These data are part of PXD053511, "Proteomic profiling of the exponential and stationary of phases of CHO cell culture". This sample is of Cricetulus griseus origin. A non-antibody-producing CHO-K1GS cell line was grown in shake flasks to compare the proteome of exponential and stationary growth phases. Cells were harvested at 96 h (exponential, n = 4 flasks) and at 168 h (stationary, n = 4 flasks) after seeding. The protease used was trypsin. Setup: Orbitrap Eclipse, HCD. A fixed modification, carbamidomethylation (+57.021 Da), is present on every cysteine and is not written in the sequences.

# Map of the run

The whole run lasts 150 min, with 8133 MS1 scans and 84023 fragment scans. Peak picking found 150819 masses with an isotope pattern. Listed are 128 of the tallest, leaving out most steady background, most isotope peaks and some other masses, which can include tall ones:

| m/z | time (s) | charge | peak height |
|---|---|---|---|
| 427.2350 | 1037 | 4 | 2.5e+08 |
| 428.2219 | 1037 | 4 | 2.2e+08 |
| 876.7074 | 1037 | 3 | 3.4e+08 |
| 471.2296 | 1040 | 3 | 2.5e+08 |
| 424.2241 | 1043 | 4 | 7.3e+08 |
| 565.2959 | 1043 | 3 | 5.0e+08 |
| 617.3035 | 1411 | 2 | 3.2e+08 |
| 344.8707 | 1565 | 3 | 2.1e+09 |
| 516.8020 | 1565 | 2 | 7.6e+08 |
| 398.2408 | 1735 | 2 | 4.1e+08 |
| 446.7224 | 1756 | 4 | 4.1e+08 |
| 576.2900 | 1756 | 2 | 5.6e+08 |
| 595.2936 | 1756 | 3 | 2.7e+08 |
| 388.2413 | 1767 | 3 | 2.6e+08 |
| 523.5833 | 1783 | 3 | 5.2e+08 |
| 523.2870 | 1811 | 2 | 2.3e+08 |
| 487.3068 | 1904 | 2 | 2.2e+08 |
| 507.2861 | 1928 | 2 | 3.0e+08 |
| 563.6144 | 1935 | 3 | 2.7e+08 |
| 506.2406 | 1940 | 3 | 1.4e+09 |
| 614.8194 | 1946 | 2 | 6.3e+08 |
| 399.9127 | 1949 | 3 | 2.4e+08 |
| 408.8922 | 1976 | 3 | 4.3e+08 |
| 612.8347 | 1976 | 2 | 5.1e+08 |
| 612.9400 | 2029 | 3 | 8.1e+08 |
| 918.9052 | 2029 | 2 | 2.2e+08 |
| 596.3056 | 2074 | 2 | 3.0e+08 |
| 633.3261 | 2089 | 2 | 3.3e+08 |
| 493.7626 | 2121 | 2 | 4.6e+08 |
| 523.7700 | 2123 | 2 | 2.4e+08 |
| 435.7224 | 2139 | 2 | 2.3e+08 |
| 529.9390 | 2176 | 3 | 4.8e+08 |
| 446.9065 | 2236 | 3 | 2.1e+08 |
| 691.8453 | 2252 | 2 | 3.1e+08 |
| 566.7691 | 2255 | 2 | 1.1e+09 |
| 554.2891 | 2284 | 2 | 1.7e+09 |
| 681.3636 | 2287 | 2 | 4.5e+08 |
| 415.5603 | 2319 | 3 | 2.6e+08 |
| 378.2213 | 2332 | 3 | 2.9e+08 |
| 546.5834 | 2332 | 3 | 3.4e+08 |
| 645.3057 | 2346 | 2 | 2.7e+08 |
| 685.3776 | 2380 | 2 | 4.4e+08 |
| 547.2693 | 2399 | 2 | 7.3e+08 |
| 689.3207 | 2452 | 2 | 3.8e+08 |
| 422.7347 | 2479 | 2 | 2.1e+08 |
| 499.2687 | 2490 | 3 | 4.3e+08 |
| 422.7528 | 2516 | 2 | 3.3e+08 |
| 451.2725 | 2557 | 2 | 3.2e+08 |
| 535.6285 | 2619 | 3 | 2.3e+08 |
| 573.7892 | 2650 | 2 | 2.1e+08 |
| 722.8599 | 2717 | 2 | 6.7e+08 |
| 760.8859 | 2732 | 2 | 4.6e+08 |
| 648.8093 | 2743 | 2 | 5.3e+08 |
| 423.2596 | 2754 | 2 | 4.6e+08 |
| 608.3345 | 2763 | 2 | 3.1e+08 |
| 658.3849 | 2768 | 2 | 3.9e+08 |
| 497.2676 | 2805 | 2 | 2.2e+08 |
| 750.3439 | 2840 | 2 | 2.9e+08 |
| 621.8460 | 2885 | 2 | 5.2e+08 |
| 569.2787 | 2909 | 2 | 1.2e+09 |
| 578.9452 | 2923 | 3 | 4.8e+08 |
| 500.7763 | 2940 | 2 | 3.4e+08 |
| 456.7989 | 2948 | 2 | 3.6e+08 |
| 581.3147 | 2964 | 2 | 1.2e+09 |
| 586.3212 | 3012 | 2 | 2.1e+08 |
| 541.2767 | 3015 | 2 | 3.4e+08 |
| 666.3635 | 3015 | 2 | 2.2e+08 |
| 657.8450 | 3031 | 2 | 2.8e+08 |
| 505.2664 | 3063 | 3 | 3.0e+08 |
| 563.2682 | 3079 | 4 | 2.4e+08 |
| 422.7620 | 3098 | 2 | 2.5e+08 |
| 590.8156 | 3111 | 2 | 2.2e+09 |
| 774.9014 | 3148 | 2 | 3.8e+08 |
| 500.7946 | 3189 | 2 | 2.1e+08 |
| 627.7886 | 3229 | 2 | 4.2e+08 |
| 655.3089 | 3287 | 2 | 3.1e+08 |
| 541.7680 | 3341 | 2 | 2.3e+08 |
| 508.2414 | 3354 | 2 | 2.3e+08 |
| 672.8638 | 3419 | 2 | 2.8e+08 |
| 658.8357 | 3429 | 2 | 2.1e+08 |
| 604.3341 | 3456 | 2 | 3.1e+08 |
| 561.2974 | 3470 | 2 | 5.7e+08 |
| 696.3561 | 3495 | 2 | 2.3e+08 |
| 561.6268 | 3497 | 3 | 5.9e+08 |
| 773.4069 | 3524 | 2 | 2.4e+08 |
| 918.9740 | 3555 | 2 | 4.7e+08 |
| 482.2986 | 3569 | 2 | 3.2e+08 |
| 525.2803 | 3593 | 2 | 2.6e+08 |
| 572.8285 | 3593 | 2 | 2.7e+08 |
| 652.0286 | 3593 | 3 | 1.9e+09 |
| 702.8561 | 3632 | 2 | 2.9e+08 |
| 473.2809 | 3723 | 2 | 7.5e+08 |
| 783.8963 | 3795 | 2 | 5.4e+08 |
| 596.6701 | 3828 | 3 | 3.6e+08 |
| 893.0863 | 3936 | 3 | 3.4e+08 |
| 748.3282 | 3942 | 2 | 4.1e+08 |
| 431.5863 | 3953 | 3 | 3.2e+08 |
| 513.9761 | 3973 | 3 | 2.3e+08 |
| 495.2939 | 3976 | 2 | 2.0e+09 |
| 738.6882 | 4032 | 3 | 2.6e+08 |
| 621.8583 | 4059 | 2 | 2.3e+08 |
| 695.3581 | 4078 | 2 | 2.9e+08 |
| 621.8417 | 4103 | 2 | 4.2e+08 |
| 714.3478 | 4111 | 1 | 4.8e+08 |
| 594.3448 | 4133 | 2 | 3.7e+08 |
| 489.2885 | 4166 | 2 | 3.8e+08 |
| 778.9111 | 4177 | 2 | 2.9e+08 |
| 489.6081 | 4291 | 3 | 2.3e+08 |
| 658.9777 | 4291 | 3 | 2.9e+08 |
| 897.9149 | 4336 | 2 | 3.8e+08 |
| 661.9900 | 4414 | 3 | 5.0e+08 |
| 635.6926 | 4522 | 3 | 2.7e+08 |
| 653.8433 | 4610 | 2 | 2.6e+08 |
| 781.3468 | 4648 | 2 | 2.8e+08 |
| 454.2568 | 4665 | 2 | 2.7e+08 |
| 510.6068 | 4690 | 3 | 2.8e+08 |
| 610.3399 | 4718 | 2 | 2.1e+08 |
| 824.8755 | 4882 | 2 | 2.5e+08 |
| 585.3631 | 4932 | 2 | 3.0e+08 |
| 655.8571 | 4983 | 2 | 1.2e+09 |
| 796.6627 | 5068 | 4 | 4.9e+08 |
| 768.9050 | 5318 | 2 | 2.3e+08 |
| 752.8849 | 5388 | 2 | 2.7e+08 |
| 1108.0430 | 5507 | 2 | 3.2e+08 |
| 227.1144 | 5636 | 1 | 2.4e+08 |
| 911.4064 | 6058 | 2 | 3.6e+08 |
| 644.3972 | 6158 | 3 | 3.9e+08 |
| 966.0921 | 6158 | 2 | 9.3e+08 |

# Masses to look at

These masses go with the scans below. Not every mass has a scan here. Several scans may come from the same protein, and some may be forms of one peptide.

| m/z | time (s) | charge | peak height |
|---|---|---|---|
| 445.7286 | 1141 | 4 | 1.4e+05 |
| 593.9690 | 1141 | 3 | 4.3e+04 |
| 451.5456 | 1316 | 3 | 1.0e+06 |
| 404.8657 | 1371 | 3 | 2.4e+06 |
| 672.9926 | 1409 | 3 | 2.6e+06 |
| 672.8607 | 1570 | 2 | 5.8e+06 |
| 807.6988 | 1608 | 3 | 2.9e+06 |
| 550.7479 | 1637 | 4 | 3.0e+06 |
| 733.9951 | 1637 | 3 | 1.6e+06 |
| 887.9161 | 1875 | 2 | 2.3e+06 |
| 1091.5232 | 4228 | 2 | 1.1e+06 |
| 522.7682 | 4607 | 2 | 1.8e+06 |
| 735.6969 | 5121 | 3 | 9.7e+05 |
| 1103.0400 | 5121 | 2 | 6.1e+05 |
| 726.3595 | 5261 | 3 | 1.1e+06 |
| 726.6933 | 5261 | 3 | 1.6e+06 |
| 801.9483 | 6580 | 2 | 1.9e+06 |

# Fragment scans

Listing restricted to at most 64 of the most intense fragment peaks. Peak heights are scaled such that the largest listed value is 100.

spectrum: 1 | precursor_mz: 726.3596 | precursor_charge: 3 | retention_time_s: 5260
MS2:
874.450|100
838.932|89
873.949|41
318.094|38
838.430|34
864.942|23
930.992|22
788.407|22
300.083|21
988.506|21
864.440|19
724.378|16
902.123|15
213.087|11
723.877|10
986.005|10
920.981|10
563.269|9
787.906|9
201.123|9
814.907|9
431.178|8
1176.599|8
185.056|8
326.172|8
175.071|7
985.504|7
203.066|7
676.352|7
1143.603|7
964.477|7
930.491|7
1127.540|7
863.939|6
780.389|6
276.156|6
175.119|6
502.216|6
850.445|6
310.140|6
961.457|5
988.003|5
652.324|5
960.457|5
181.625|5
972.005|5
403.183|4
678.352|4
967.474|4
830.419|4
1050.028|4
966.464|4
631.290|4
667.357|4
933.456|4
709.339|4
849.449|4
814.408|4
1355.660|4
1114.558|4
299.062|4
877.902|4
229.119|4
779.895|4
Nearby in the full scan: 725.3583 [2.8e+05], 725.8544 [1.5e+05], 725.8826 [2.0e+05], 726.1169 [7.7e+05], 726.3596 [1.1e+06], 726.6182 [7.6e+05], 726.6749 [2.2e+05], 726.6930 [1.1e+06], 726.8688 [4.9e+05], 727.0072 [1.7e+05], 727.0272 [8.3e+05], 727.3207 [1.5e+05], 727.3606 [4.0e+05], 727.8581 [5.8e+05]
Possible identities: {"DSDLATQNRPLWQCFLGR": 0.99}
Identified fragments:
mz,ion
175.119,y1
652.324,y5
780.389,y6
966.464,y7
1176.599,y9
723.877,y11(2+)
787.906,y12(2+)
838.430,y13(2+)
873.949,y14(2+)
930.491,y15(2+)
988.003,y16(2+)
203.066,b2
318.094,b3
431.178,b4
502.216,b5
864.942,y14-H2O(2+)
185.056,b2-H2O
300.083,b3-H2O
175.071,a2
403.183,a4
724.378,y11(2+) iso1
967.474,y7 iso1

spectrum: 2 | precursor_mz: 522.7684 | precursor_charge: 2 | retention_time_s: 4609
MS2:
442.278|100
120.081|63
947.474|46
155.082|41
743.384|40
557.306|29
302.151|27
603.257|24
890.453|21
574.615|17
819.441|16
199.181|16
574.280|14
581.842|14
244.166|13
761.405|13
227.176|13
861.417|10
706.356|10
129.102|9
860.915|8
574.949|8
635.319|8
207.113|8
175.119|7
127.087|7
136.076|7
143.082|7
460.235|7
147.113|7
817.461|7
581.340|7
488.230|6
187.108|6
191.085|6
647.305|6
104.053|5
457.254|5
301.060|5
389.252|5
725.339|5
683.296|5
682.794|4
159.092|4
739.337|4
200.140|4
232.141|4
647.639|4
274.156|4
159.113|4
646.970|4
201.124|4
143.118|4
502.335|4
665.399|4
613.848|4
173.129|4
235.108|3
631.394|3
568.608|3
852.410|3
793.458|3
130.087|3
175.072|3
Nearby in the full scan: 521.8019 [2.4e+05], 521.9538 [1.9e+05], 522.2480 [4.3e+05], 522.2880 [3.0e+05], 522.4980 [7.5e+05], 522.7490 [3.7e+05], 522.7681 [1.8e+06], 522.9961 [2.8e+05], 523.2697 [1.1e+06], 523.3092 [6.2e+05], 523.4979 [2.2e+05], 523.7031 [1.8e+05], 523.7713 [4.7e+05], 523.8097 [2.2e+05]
Possible identities: {"PGFWDPIGR": 0.99}
Identified fragments:
mz,ion
175.119,y1
232.141,y2
442.278,y4
557.306,y5
743.384,y6
890.453,y7
947.474,y8
155.082,b2
302.151,b3
488.230,b4
603.257,b5
852.410,b8-H2O
127.087,a2
274.156,a3
460.235,a4
120.081,imm(F)
159.092,imm(W)

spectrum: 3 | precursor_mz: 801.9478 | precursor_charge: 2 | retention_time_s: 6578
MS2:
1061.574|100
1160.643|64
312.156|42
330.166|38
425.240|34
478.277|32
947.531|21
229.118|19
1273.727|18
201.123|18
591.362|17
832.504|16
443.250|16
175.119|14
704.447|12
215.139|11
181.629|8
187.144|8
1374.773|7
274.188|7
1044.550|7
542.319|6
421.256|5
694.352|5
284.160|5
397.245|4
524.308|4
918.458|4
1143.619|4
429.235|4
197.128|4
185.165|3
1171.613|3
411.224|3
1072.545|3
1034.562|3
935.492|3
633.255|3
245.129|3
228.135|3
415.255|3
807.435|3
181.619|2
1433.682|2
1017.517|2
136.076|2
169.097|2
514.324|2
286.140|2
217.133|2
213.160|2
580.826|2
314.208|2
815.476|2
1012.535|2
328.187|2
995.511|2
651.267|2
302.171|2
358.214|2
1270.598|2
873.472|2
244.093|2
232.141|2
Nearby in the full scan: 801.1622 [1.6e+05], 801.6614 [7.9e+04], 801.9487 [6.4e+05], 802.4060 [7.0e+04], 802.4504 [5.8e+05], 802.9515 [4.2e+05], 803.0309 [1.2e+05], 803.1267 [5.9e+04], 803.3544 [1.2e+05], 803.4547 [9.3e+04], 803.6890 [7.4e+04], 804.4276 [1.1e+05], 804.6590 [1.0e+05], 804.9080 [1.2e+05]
Possible identities: {"DLTLVNDQLLGFVR": 0.99}
Identified fragments:
mz,ion
175.119,y1
274.188,y2
421.256,y3
478.277,y4
591.362,y5
704.447,y6
832.504,y7
947.531,y8
1061.574,y9
1160.643,y10
580.826,y10(2+)
1273.727,y11
1374.773,y12
229.118,b2
330.166,b3
443.250,b4
542.319,b5
1012.535,b9
815.476,y7-NH3
1044.550,y9-NH3
1143.619,y10-NH3
312.156,b3-H2O
425.240,b4-H2O
524.308,b5-H2O
995.511,b9-NH3
201.123,a2
302.171,a3
415.255,a4
514.324,a5
185.165,internal LV-CO
187.144,internal LT-CO
197.128,internal LT-H2O
213.160,internal LV
215.139,internal LT
314.208,internal TLV
Apparently also in the isolation window: QDGQLLVAGSEDGVVQLFDISGR/3 at m/z 801.75, with y2 232.141, b2 244.093, y6 694.352, y7 807.435, y8 935.492, y9 1034.562, b13 1270.598

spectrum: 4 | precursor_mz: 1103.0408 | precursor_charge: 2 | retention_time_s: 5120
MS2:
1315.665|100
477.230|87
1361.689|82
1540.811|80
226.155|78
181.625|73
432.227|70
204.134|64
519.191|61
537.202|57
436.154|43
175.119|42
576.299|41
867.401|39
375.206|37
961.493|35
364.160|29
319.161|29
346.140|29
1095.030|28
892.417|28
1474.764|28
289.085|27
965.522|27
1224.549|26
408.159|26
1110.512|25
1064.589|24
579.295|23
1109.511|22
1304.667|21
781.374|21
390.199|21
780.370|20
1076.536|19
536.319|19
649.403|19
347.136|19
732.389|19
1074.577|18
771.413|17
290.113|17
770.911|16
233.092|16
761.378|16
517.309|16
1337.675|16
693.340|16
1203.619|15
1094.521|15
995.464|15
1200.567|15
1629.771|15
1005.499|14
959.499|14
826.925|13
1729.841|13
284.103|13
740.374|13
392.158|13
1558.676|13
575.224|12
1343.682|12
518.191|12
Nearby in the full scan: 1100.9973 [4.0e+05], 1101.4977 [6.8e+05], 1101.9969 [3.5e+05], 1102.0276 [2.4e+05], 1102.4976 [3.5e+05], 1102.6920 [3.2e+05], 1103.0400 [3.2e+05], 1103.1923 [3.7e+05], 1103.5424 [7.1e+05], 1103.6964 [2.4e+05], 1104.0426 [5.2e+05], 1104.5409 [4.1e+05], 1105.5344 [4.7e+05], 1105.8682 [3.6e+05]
Possible identities: {"(ac)-MDFTQPKPAAALCGVVSADGK": 0.99}
Identified fragments:
mz,ion
204.134,y2
319.161,y3
390.199,y4
477.230,y5
576.299,y6
732.389,y8
892.417,y9
1005.499,y10
1076.536,y11
1315.665,y14
1540.811,y16
770.911,y16(2+)
289.085,b2
436.154,b3
537.202,b4
1200.567,b11
1629.771,b15
519.191,b4-H2O
408.159,a3
1094.521,parent-NH3(2+)
226.155,internal PK
536.319,internal PKPAAA
771.413,y16(2+) iso1
1095.030,parent-NH3(2+) iso1

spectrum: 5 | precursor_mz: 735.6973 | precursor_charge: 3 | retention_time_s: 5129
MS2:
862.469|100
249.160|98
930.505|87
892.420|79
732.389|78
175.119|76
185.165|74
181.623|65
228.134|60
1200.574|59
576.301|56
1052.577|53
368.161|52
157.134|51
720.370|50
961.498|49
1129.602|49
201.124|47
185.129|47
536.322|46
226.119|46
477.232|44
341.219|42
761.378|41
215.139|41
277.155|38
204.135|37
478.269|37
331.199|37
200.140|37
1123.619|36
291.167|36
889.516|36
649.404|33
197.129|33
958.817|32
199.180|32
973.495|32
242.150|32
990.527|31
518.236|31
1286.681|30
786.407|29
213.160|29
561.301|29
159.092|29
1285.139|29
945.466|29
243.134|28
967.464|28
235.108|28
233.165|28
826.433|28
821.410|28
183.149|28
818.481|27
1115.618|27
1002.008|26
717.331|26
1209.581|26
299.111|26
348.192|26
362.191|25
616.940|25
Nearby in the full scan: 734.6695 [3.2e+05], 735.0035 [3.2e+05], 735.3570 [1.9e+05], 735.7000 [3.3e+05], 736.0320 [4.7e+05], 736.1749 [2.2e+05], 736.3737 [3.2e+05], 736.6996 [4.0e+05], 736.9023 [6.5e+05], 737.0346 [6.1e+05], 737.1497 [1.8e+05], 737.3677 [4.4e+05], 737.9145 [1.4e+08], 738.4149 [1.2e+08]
Same neutral mass as scan 4, in a different charge state and at about the same time. Recurring here: scan 4's b11, y2, y5, y6, y8 and y9.
Possible identities: {"(ac)-MDFTQPKPAAALCGVVSADGK": 0.90}
Identified fragments:
mz,ion
204.135,y2
477.232,y5
576.301,y6
732.389,y8
892.420,y9
1200.574,b11
826.433,y17-NH3(2+)

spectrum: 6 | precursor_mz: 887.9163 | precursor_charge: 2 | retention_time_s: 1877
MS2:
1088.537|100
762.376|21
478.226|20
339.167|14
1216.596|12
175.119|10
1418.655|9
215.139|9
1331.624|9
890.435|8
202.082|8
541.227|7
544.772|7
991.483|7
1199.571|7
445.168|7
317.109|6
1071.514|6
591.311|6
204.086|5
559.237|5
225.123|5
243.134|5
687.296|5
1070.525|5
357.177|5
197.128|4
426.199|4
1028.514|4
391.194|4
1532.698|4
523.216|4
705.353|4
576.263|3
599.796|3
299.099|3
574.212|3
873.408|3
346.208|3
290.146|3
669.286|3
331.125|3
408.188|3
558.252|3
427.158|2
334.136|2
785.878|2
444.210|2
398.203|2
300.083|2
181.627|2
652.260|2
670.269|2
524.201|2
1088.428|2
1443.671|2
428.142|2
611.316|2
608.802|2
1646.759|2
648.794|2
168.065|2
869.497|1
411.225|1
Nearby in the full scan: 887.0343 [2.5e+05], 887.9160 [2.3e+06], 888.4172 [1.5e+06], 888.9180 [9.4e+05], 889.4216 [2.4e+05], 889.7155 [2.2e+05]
Possible identities: {"EINSDQPTQGNISTDR": 0.99}
Identified fragments:
mz,ion
175.119,y1
290.146,y2
391.194,y3
478.226,y4
591.311,y5
705.353,y6
762.376,y7
890.435,y8
991.483,y9
1088.537,y10
544.772,y10(2+)
1216.596,y11
608.802,y11(2+)
1331.624,y12
1418.655,y13
1532.698,y14
243.134,b2
357.177,b3
444.210,b4
559.237,b5
687.296,b6
873.408,y8-NH3
1070.525,y10-H2O
1071.514,y10-NH3
1199.571,y11-NH3
599.796,y11-H2O(2+)
225.123,b2-H2O
339.167,b3-H2O
426.199,b4-H2O
541.227,b5-H2O
669.286,b6-H2O
670.269,b6-NH3
215.139,a2
202.082,internal NS
299.099,internal NSD-H2O
317.109,internal NSD
331.125,internal SDQ
445.168,internal NSDQ
611.316,internal PTQGNI

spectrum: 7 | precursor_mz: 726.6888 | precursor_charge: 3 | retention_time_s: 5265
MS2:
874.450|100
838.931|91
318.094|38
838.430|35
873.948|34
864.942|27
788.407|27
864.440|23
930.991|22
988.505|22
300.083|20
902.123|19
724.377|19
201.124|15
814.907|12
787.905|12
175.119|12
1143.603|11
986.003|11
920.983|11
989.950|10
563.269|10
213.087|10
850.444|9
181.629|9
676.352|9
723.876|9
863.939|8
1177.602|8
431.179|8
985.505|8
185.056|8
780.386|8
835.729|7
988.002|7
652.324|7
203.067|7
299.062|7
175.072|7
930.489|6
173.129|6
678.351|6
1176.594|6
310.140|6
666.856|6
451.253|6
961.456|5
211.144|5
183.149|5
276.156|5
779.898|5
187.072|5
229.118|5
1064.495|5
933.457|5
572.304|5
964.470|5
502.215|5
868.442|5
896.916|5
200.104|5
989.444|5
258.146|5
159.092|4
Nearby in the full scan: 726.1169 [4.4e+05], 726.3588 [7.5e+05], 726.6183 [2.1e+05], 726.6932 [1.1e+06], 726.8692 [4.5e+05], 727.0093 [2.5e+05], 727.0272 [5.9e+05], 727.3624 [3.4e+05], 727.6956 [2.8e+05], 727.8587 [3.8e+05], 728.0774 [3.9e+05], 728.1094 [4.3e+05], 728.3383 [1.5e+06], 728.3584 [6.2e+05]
Relative to scan 1, this peptide measures about 0.99 Da heavier. Recurring here: scan 1's b2, b3, b4, b5, y1, y5, y6 and y9. Moved by the same mass, divided by the ion's charge: that scan's y11(2+) to 724.377, y12(2+) to 788.407, y13(2+) to 838.931, y14(2+) to 874.450, y15(2+) to 930.991.
Possible identities: {"DSDLATQN(deam)RPLWQCFLGR": 0.65, "DSDLATQNRPLWQCFLGR picked at isotope +1": 0.20, "DSDLATQ(deam)NRPLWQCFLGR": 0.05}
Identified fragments for the first candidate:
mz,ion
175.119,y1
652.324,y5
780.386,y6
1176.594,y9
666.856,y10(2+)
724.377,y11(2+)
788.407,y12(2+)
838.931,y13(2+)
874.450,y14(2+)
930.991,y15(2+)
988.505,y16(2+)
203.067,b2
318.094,b3
431.179,b4
502.215,b5
779.898,y12-NH3(2+)
185.056,b2-H2O
300.083,b3-H2O
175.072,a2
183.149,internal PL-CO
201.124,internal DL-CO
211.144,internal PL
229.118,internal DL
159.092,imm(W)
1177.602,y9 iso1

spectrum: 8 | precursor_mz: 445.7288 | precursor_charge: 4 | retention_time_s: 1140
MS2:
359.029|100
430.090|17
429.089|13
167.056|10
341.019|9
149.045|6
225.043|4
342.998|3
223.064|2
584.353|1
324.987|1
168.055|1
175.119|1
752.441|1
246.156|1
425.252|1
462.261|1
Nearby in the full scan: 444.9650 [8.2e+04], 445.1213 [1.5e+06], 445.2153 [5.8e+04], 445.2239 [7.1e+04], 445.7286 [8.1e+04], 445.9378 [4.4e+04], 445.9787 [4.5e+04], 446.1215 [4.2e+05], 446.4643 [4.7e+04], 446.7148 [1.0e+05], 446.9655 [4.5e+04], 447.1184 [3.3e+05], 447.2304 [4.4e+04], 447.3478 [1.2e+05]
Possible identities: {"ADEKVDESGPPAPSKPR": 0.90}
Identified fragments:
mz,ion
175.119,y1
584.353,y5
752.441,y7
425.252,y8(2+)

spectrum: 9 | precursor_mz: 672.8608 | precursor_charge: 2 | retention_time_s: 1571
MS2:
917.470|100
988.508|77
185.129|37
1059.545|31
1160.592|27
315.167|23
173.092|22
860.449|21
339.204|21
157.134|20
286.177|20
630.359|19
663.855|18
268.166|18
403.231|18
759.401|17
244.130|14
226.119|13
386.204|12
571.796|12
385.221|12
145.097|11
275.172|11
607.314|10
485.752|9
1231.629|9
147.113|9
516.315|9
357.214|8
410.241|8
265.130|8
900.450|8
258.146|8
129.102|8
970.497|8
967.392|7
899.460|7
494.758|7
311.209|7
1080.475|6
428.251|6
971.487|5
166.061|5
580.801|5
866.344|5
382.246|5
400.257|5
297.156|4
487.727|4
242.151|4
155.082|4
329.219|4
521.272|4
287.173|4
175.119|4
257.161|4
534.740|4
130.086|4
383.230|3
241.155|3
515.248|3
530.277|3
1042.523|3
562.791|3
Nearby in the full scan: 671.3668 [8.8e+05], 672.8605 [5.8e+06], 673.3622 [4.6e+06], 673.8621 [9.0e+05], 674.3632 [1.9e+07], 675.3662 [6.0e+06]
Possible identities: {"IATAAGTENIQQK": 0.99}
Identified fragments:
mz,ion
147.113,y1
275.172,y2
403.231,y3
516.315,y4
630.359,y5
759.401,y6
860.449,y7
917.470,y8
988.508,y9
494.758,y9(2+)
1059.545,y10
530.277,y10(2+)
1160.592,y11
580.801,y11(2+)
1231.629,y12
185.129,b2
286.177,b3
357.214,b4
428.251,b5
129.102,y1-H2O
130.086,y1-NH3
257.161,y2-H2O
258.146,y2-NH3
385.221,y3-H2O
386.204,y3-NH3
899.460,y8-H2O
900.450,y8-NH3
970.497,y9-H2O
971.487,y9-NH3
485.752,y9-H2O(2+)
1042.523,y10-NH3
521.272,y10-H2O(2+)
571.796,y11-H2O(2+)
607.314,y12-H2O(2+)
268.166,b3-H2O
339.204,b4-H2O
410.241,b5-H2O
157.134,a2
329.219,a4
400.257,a5
663.855,parent-H2O(2+)
145.097,internal AT-CO
155.082,internal AT-H2O
173.092,internal AT
226.119,internal ATA-H2O
242.151,internal IQ
244.130,internal ATA
315.167,internal ATAA

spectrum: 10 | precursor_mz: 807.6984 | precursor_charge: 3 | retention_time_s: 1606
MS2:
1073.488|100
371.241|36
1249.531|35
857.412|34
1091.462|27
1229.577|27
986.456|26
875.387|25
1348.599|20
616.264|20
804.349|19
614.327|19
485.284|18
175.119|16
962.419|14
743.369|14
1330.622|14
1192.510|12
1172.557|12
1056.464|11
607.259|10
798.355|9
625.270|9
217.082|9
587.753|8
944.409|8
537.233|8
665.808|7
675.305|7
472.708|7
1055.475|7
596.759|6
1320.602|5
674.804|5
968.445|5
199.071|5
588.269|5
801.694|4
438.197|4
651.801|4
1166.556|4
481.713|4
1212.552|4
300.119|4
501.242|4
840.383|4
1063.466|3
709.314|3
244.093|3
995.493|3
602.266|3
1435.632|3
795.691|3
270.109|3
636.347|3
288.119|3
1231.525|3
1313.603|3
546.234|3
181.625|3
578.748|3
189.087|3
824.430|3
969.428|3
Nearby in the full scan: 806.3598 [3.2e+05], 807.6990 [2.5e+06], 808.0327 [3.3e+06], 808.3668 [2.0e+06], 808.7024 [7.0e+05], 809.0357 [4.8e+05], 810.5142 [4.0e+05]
Possible identities: {"SREQSSEASETGVSENEENPVR": 0.98}
Identified fragments:
mz,ion
175.119,y1
371.241,y3
485.284,y4
614.327,y5
743.369,y6
857.412,y7
986.456,y8
1073.488,y9
1172.557,y10
1229.577,y11
1330.622,y12
501.242,b4
588.269,b5
675.305,b6
804.349,b7
875.387,b8
438.197,b8(2+)
962.419,b9
481.713,b9(2+)
1091.462,b10
546.234,b10(2+)
1192.510,b11
596.759,b11(2+)
1249.531,b12
625.270,b12(2+)
1348.599,b13
674.804,b13(2+)
1435.632,b14
840.383,y7-NH3
968.445,y8-H2O
969.428,y8-NH3
1055.475,y9-H2O
1056.464,y9-NH3
1212.552,y11-NH3
1313.603,y12-NH3
944.409,b9-H2O
472.708,b9-H2O(2+)
537.233,b10-H2O(2+)
587.753,b11-H2O(2+)
1231.525,b12-H2O
616.264,b12-H2O(2+)
709.314,b14-H2O(2+)
1063.466,a10
1320.602,a13
801.694,parent-H2O(3+)
189.087,internal SE-CO
199.071,internal SE-H2O
217.082,internal SE
244.093,internal EN
Apparently also in the isolation window: AESCGNGNSTGYQIR/2 at m/z 807.35, with b3 288.119, y5 636.347, y7 824.430, y9 995.493, y11 1166.556

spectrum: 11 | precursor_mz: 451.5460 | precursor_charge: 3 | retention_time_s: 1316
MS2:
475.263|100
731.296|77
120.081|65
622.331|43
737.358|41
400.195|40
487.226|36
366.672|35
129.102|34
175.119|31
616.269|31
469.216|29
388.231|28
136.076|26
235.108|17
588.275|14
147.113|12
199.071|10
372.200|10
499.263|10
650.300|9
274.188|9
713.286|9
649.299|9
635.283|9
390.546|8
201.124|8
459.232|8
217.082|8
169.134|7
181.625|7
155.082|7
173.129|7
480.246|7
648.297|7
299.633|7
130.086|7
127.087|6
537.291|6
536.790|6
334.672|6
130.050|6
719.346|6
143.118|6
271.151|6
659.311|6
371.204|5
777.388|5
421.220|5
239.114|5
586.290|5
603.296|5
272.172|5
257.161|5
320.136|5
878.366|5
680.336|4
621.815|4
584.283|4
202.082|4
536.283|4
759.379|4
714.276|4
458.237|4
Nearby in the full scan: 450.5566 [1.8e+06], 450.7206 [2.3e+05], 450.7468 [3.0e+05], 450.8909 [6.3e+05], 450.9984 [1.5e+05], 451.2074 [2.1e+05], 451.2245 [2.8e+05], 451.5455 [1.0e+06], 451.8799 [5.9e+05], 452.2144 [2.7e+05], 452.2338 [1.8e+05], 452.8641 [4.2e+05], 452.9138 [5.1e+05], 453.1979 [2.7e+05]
Possible identities: {"RGGESEDFSNVR": 0.99}
Identified fragments:
mz,ion
175.119,y1
274.188,y2
388.231,y3
475.263,y4
622.331,y5
737.358,y6
271.151,b3
400.195,b4
487.226,b5
616.269,b6
731.296,b7
878.366,b8
257.161,y2-NH3
371.204,y3-NH3
458.237,y4-NH3
719.346,y6-H2O
469.216,b5-H2O
299.633,b6-H2O(2+)
713.286,b7-H2O
714.276,b7-NH3
372.200,a4
459.232,a5
588.275,a6
199.071,internal ES-H2O
202.082,internal SN
217.082,internal ES
235.108,internal FS
120.081,imm(F)

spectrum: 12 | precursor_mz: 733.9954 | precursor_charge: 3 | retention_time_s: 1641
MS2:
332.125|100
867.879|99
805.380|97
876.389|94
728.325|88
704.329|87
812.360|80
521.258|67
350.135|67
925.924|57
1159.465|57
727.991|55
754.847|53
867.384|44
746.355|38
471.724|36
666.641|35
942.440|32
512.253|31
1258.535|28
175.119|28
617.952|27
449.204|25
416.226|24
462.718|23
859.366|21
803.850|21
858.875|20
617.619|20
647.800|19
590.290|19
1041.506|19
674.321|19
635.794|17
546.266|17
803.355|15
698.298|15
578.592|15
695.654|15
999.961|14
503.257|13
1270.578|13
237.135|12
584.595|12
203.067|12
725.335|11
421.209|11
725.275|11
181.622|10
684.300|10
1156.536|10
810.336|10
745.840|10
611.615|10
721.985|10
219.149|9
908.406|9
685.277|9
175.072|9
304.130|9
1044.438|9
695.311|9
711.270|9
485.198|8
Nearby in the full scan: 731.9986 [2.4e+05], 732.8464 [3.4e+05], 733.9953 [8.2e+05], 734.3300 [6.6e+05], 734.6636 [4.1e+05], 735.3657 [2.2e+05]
Possible identities: {"DSFVQDTHNDVHTNSSPSGR": 0.99}
Identified fragments:
mz,ion
175.119,y1
416.226,y4
503.257,y5
590.290,y6
704.329,y7
805.380,y8
942.440,y9
471.724,y9(2+)
1041.506,y10
521.258,y10(2+)
1156.536,y11
1270.578,y12
635.794,y12(2+)
754.847,y14(2+)
812.360,y15(2+)
876.389,y16(2+)
925.924,y17(2+)
617.619,y17(3+)
666.641,y18(3+)
695.654,y19(3+)
203.067,b2
350.135,b3
449.204,b4
1044.438,b9
1159.465,b10
1258.535,b11
698.298,b12(2+)
462.718,y9-H2O(2+)
512.253,y10-H2O(2+)
695.311,y13-H2O(2+)
745.840,y14-H2O(2+)
803.355,y15-H2O(2+)
803.850,y15-NH3(2+)
867.384,y16-H2O(2+)
867.879,y16-NH3(2+)
332.125,b3-H2O
175.072,a2
421.209,a4
727.991,parent-H2O(3+)
728.325,parent-NH3(3+)
237.135,internal VH
617.952,y17(3+) iso1

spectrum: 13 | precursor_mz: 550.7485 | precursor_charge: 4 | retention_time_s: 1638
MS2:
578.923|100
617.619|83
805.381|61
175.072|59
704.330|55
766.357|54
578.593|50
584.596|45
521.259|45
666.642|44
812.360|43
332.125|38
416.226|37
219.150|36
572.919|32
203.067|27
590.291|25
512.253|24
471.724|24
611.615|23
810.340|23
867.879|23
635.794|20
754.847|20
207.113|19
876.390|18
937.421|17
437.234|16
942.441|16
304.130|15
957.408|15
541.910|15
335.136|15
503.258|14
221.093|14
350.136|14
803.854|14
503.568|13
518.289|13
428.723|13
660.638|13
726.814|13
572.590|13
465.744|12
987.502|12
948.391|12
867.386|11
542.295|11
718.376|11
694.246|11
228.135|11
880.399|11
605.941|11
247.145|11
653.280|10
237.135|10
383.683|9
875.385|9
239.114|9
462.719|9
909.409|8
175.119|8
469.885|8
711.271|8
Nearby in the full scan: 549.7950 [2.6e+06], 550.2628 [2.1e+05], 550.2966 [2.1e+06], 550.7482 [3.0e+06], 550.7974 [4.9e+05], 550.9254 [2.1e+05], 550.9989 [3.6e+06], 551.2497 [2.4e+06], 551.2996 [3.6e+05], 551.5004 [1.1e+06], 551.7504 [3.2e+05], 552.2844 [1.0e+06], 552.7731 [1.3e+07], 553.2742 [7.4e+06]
Same neutral mass as scan 12, in a different charge state and at about the same time. The peaks in common include scan 12's y9(2+), y10(2+), y12(2+), y14(2+), y15(2+), y16(2+), y17(3+) and y18(3+).
Possible identities: {"DSFVQDTHNDVHTNSSPSGR": 0.99}
Identified fragments:
mz,ion
175.119,y1
416.226,y4
503.258,y5
590.291,y6
704.330,y7
805.381,y8
942.441,y9
471.724,y9(2+)
521.259,y10(2+)
635.794,y12(2+)
469.885,y13(3+)
754.847,y14(2+)
503.568,y14(3+)
812.360,y15(2+)
541.910,y15(3+)
876.390,y16(2+)
584.596,y16(3+)
617.619,y17(3+)
666.642,y18(3+)
203.067,b2
350.136,b3
462.719,y9-H2O(2+)
512.253,y10-H2O(2+)
803.854,y15-NH3(2+)
867.386,y16-H2O(2+)
867.879,y16-NH3(2+)
332.125,b3-H2O
175.072,a2
219.150,internal FV-CO
228.135,internal VQ
237.135,internal VH
239.114,internal TH
247.145,internal FV

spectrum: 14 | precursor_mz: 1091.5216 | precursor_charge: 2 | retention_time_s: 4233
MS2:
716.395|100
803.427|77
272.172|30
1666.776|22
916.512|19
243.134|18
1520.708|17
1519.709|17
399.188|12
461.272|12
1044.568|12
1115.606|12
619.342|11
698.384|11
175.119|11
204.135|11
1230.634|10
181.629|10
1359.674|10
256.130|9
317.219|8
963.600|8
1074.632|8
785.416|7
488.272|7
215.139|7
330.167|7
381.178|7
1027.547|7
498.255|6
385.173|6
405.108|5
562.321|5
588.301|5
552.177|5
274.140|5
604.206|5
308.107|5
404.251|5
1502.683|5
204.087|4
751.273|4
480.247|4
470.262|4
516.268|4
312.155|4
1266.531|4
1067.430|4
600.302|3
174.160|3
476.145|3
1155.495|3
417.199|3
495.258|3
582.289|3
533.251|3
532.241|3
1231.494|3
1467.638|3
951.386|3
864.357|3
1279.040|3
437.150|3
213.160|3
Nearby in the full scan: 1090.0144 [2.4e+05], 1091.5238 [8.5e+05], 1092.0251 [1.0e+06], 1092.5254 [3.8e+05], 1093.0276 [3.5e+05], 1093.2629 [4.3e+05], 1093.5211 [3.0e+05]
Possible identities: {"LESSVFCEDAQISPGTGSLGK": 0.99}
Identified fragments:
mz,ion
204.135,y2
317.219,y3
404.251,y4
461.272,y5
562.321,y6
619.342,y7
716.395,y8
803.427,y9
916.512,y10
1044.568,y11
1115.606,y12
1230.634,y13
1359.674,y14
1519.709,y15
1666.776,y16
243.134,b2
330.167,b3
417.199,b4
516.268,b5
1067.430,b9
1266.531,b11
698.384,y8-H2O
785.416,y9-H2O
1027.547,y11-NH3
1502.683,y15-NH3
312.155,b3-H2O
399.188,b4-H2O
498.255,b5-H2O
215.139,a2
488.272,a5
256.130,internal PGT
274.140,internal SSV
308.107,internal FC
405.108,internal CED
437.150,internal FCE
476.145,internal CEDA
552.177,internal FCED
1520.708,y15 iso1

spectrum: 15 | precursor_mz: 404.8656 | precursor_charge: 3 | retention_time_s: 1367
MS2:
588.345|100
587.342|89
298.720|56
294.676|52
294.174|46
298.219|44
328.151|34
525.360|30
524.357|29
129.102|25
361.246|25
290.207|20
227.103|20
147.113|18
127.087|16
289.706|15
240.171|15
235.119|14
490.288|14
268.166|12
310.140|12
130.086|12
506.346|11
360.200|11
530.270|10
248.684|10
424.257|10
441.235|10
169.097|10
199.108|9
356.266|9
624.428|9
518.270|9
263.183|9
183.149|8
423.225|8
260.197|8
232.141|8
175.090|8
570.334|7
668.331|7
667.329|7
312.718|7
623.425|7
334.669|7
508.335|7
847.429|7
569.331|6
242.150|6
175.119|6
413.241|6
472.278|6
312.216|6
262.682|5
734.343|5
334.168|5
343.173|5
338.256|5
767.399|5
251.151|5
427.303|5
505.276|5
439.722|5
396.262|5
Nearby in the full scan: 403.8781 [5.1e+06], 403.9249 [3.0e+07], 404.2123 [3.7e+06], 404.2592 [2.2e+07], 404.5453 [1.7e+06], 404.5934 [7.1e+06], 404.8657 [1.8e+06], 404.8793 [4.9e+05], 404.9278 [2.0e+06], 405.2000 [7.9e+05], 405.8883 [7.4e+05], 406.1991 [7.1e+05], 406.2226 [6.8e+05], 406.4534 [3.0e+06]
Possible identities: {"MPHLSEGTQGR": 0.90}
Identified fragments:
mz,ion
175.119,y1
232.141,y2
360.200,y3
518.270,y5
734.343,y7
847.429,y8
343.173,y3-NH3
Apparently also in the isolation window: KKVPAVPETLK/3 at m/z 403.92, with y1 147.113, y2 260.197, b3 356.266, y3 361.246, y4 490.288, b5 524.357, y5 587.342, b6 623.425

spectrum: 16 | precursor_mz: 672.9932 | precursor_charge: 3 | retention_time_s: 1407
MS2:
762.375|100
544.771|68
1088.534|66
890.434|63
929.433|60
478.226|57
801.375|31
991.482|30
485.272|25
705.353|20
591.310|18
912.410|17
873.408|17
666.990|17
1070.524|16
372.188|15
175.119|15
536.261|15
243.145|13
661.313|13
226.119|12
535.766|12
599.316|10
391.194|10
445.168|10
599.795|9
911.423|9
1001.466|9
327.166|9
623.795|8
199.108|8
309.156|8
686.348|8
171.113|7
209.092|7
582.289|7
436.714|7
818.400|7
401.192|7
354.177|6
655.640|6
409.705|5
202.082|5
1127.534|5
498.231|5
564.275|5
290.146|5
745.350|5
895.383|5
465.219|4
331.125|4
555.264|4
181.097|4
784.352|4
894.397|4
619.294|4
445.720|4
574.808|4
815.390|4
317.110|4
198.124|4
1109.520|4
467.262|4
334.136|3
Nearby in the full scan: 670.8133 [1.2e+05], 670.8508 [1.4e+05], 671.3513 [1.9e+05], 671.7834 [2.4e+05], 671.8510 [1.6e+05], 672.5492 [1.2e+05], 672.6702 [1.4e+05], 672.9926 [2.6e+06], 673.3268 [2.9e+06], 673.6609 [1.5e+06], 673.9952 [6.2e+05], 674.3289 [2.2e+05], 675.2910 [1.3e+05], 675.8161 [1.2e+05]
Against scan 6, the neutral mass is about 242.14 Da heavier. The peaks in common include scan 6's y4, y5, y6, y7, y8, y9, y10 and y10(2+). Moved by the same mass: that scan's b2 to 485.272 (b4 here), b3 to 599.316 (b5 here), b4 to 686.348 (b6 here), b5 to 801.375 (b7 here), b6 to 929.433 (b8 here).
Possible identities: {"NKEINSDQPTQGNISTDR": 0.99}
Identified fragments:
mz,ion
175.119,y1
290.146,y2
391.194,y3
478.226,y4
591.310,y5
705.353,y6
762.375,y7
890.434,y8
445.720,y8(2+)
991.482,y9
1088.534,y10
544.771,y10(2+)
243.145,b2
372.188,b3
485.272,b4
599.316,b5
686.348,b6
801.375,b7
401.192,b7(2+)
929.433,b8
465.219,b8(2+)
1127.534,b10
564.275,b10(2+)
745.350,y7-NH3
873.408,y8-NH3
436.714,y8-H2O(2+)
1070.524,y10-H2O
535.766,y10-H2O(2+)
536.261,y10-NH3(2+)
599.795,y11-H2O(2+)
226.119,b2-NH3
354.177,b3-H2O
467.262,b4-H2O
582.289,b5-NH3
784.352,b7-NH3
911.423,b8-H2O
912.410,b8-NH3
1109.520,b10-H2O
555.264,b10-H2O(2+)
619.294,b11-H2O(2+)
666.990,parent-H2O(3+)
171.113,internal PT-CO
181.097,internal PT-H2O
199.108,internal PT
202.082,internal NS
309.156,internal QPT-H2O
317.110,internal NSD
327.166,internal QPT
331.125,internal SDQ
445.168,internal NSDQ
498.231,internal PTQGN

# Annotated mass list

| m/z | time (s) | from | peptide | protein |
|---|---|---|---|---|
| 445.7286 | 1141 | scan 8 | ADEKVDESGPPAPSKPR | Pds5a |
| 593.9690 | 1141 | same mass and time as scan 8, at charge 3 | ADEKVDESGPPAPSKPR | Pds5a |
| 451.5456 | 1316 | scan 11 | RGGESEDFSNVR | ATP-dependent zinc metalloprotease YME1L1 (G3HT37) |
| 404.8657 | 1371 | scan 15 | MPHLSEGTQGR | ATP-dependent zinc metalloprotease YME1L1 (G3HT37) |
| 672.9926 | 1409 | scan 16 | NKEINSDQPTQGNISTDR | Pds5a |
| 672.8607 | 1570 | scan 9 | IATAAGTENIQQK | Pds5a |
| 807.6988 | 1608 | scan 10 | SREQSSEASETGVSENEENPVR | Pds5a |
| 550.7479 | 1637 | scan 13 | DSFVQDTHNDVHTNSSPSGR | ATP-dependent zinc metalloprotease YME1L1 (G3HT37) |
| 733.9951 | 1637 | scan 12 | DSFVQDTHNDVHTNSSPSGR | ATP-dependent zinc metalloprotease YME1L1 (G3HT37) |
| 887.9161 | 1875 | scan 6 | EINSDQPTQGNISTDR | Pds5a |
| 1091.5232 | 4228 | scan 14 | LESSVFCEDAQISPGTGSLGK | ATP-dependent zinc metalloprotease YME1L1 (G3HT37) |
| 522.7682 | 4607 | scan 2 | PGFWDPIGR | ATP-dependent zinc metalloprotease YME1L1 (G3HT37) |
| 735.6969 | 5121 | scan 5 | (ac)-MDFTQPKPAAALCGVVSADGK | Pds5a |
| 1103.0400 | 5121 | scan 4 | (ac)-MDFTQPKPAAALCGVVSADGK | Pds5a |
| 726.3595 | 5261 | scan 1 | DSDLATQNRPLWQCFLGR | Pds5a |
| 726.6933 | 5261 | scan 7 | DSDLATQN(deam)RPLWQCFLGR (modification uncertain) | Pds5a |
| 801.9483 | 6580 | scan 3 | DLTLVNDQLLGFVR | Pds5a |

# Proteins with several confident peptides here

- Scans 1, 3, 4, 5, 6, 7, 8, 9, 10 and 16: 8 peptides of PDS5 cohesin associated factor A (Pds5a, A0A8C2LFI0). These scans cover residues 1-21, 313-330, 390-403, 1181-1202, 1217-1234 and 1239-1268 of its 1336 residues.
- Scans 2, 11, 12, 13, 14 and 15: 5 peptides of ATP-dependent zinc metalloprotease YME1L1 (I79_014051, G3HT37). These scans cover residues 195-203, 369-388, 459-479, 509-520 and 527-537 of its 989 residues.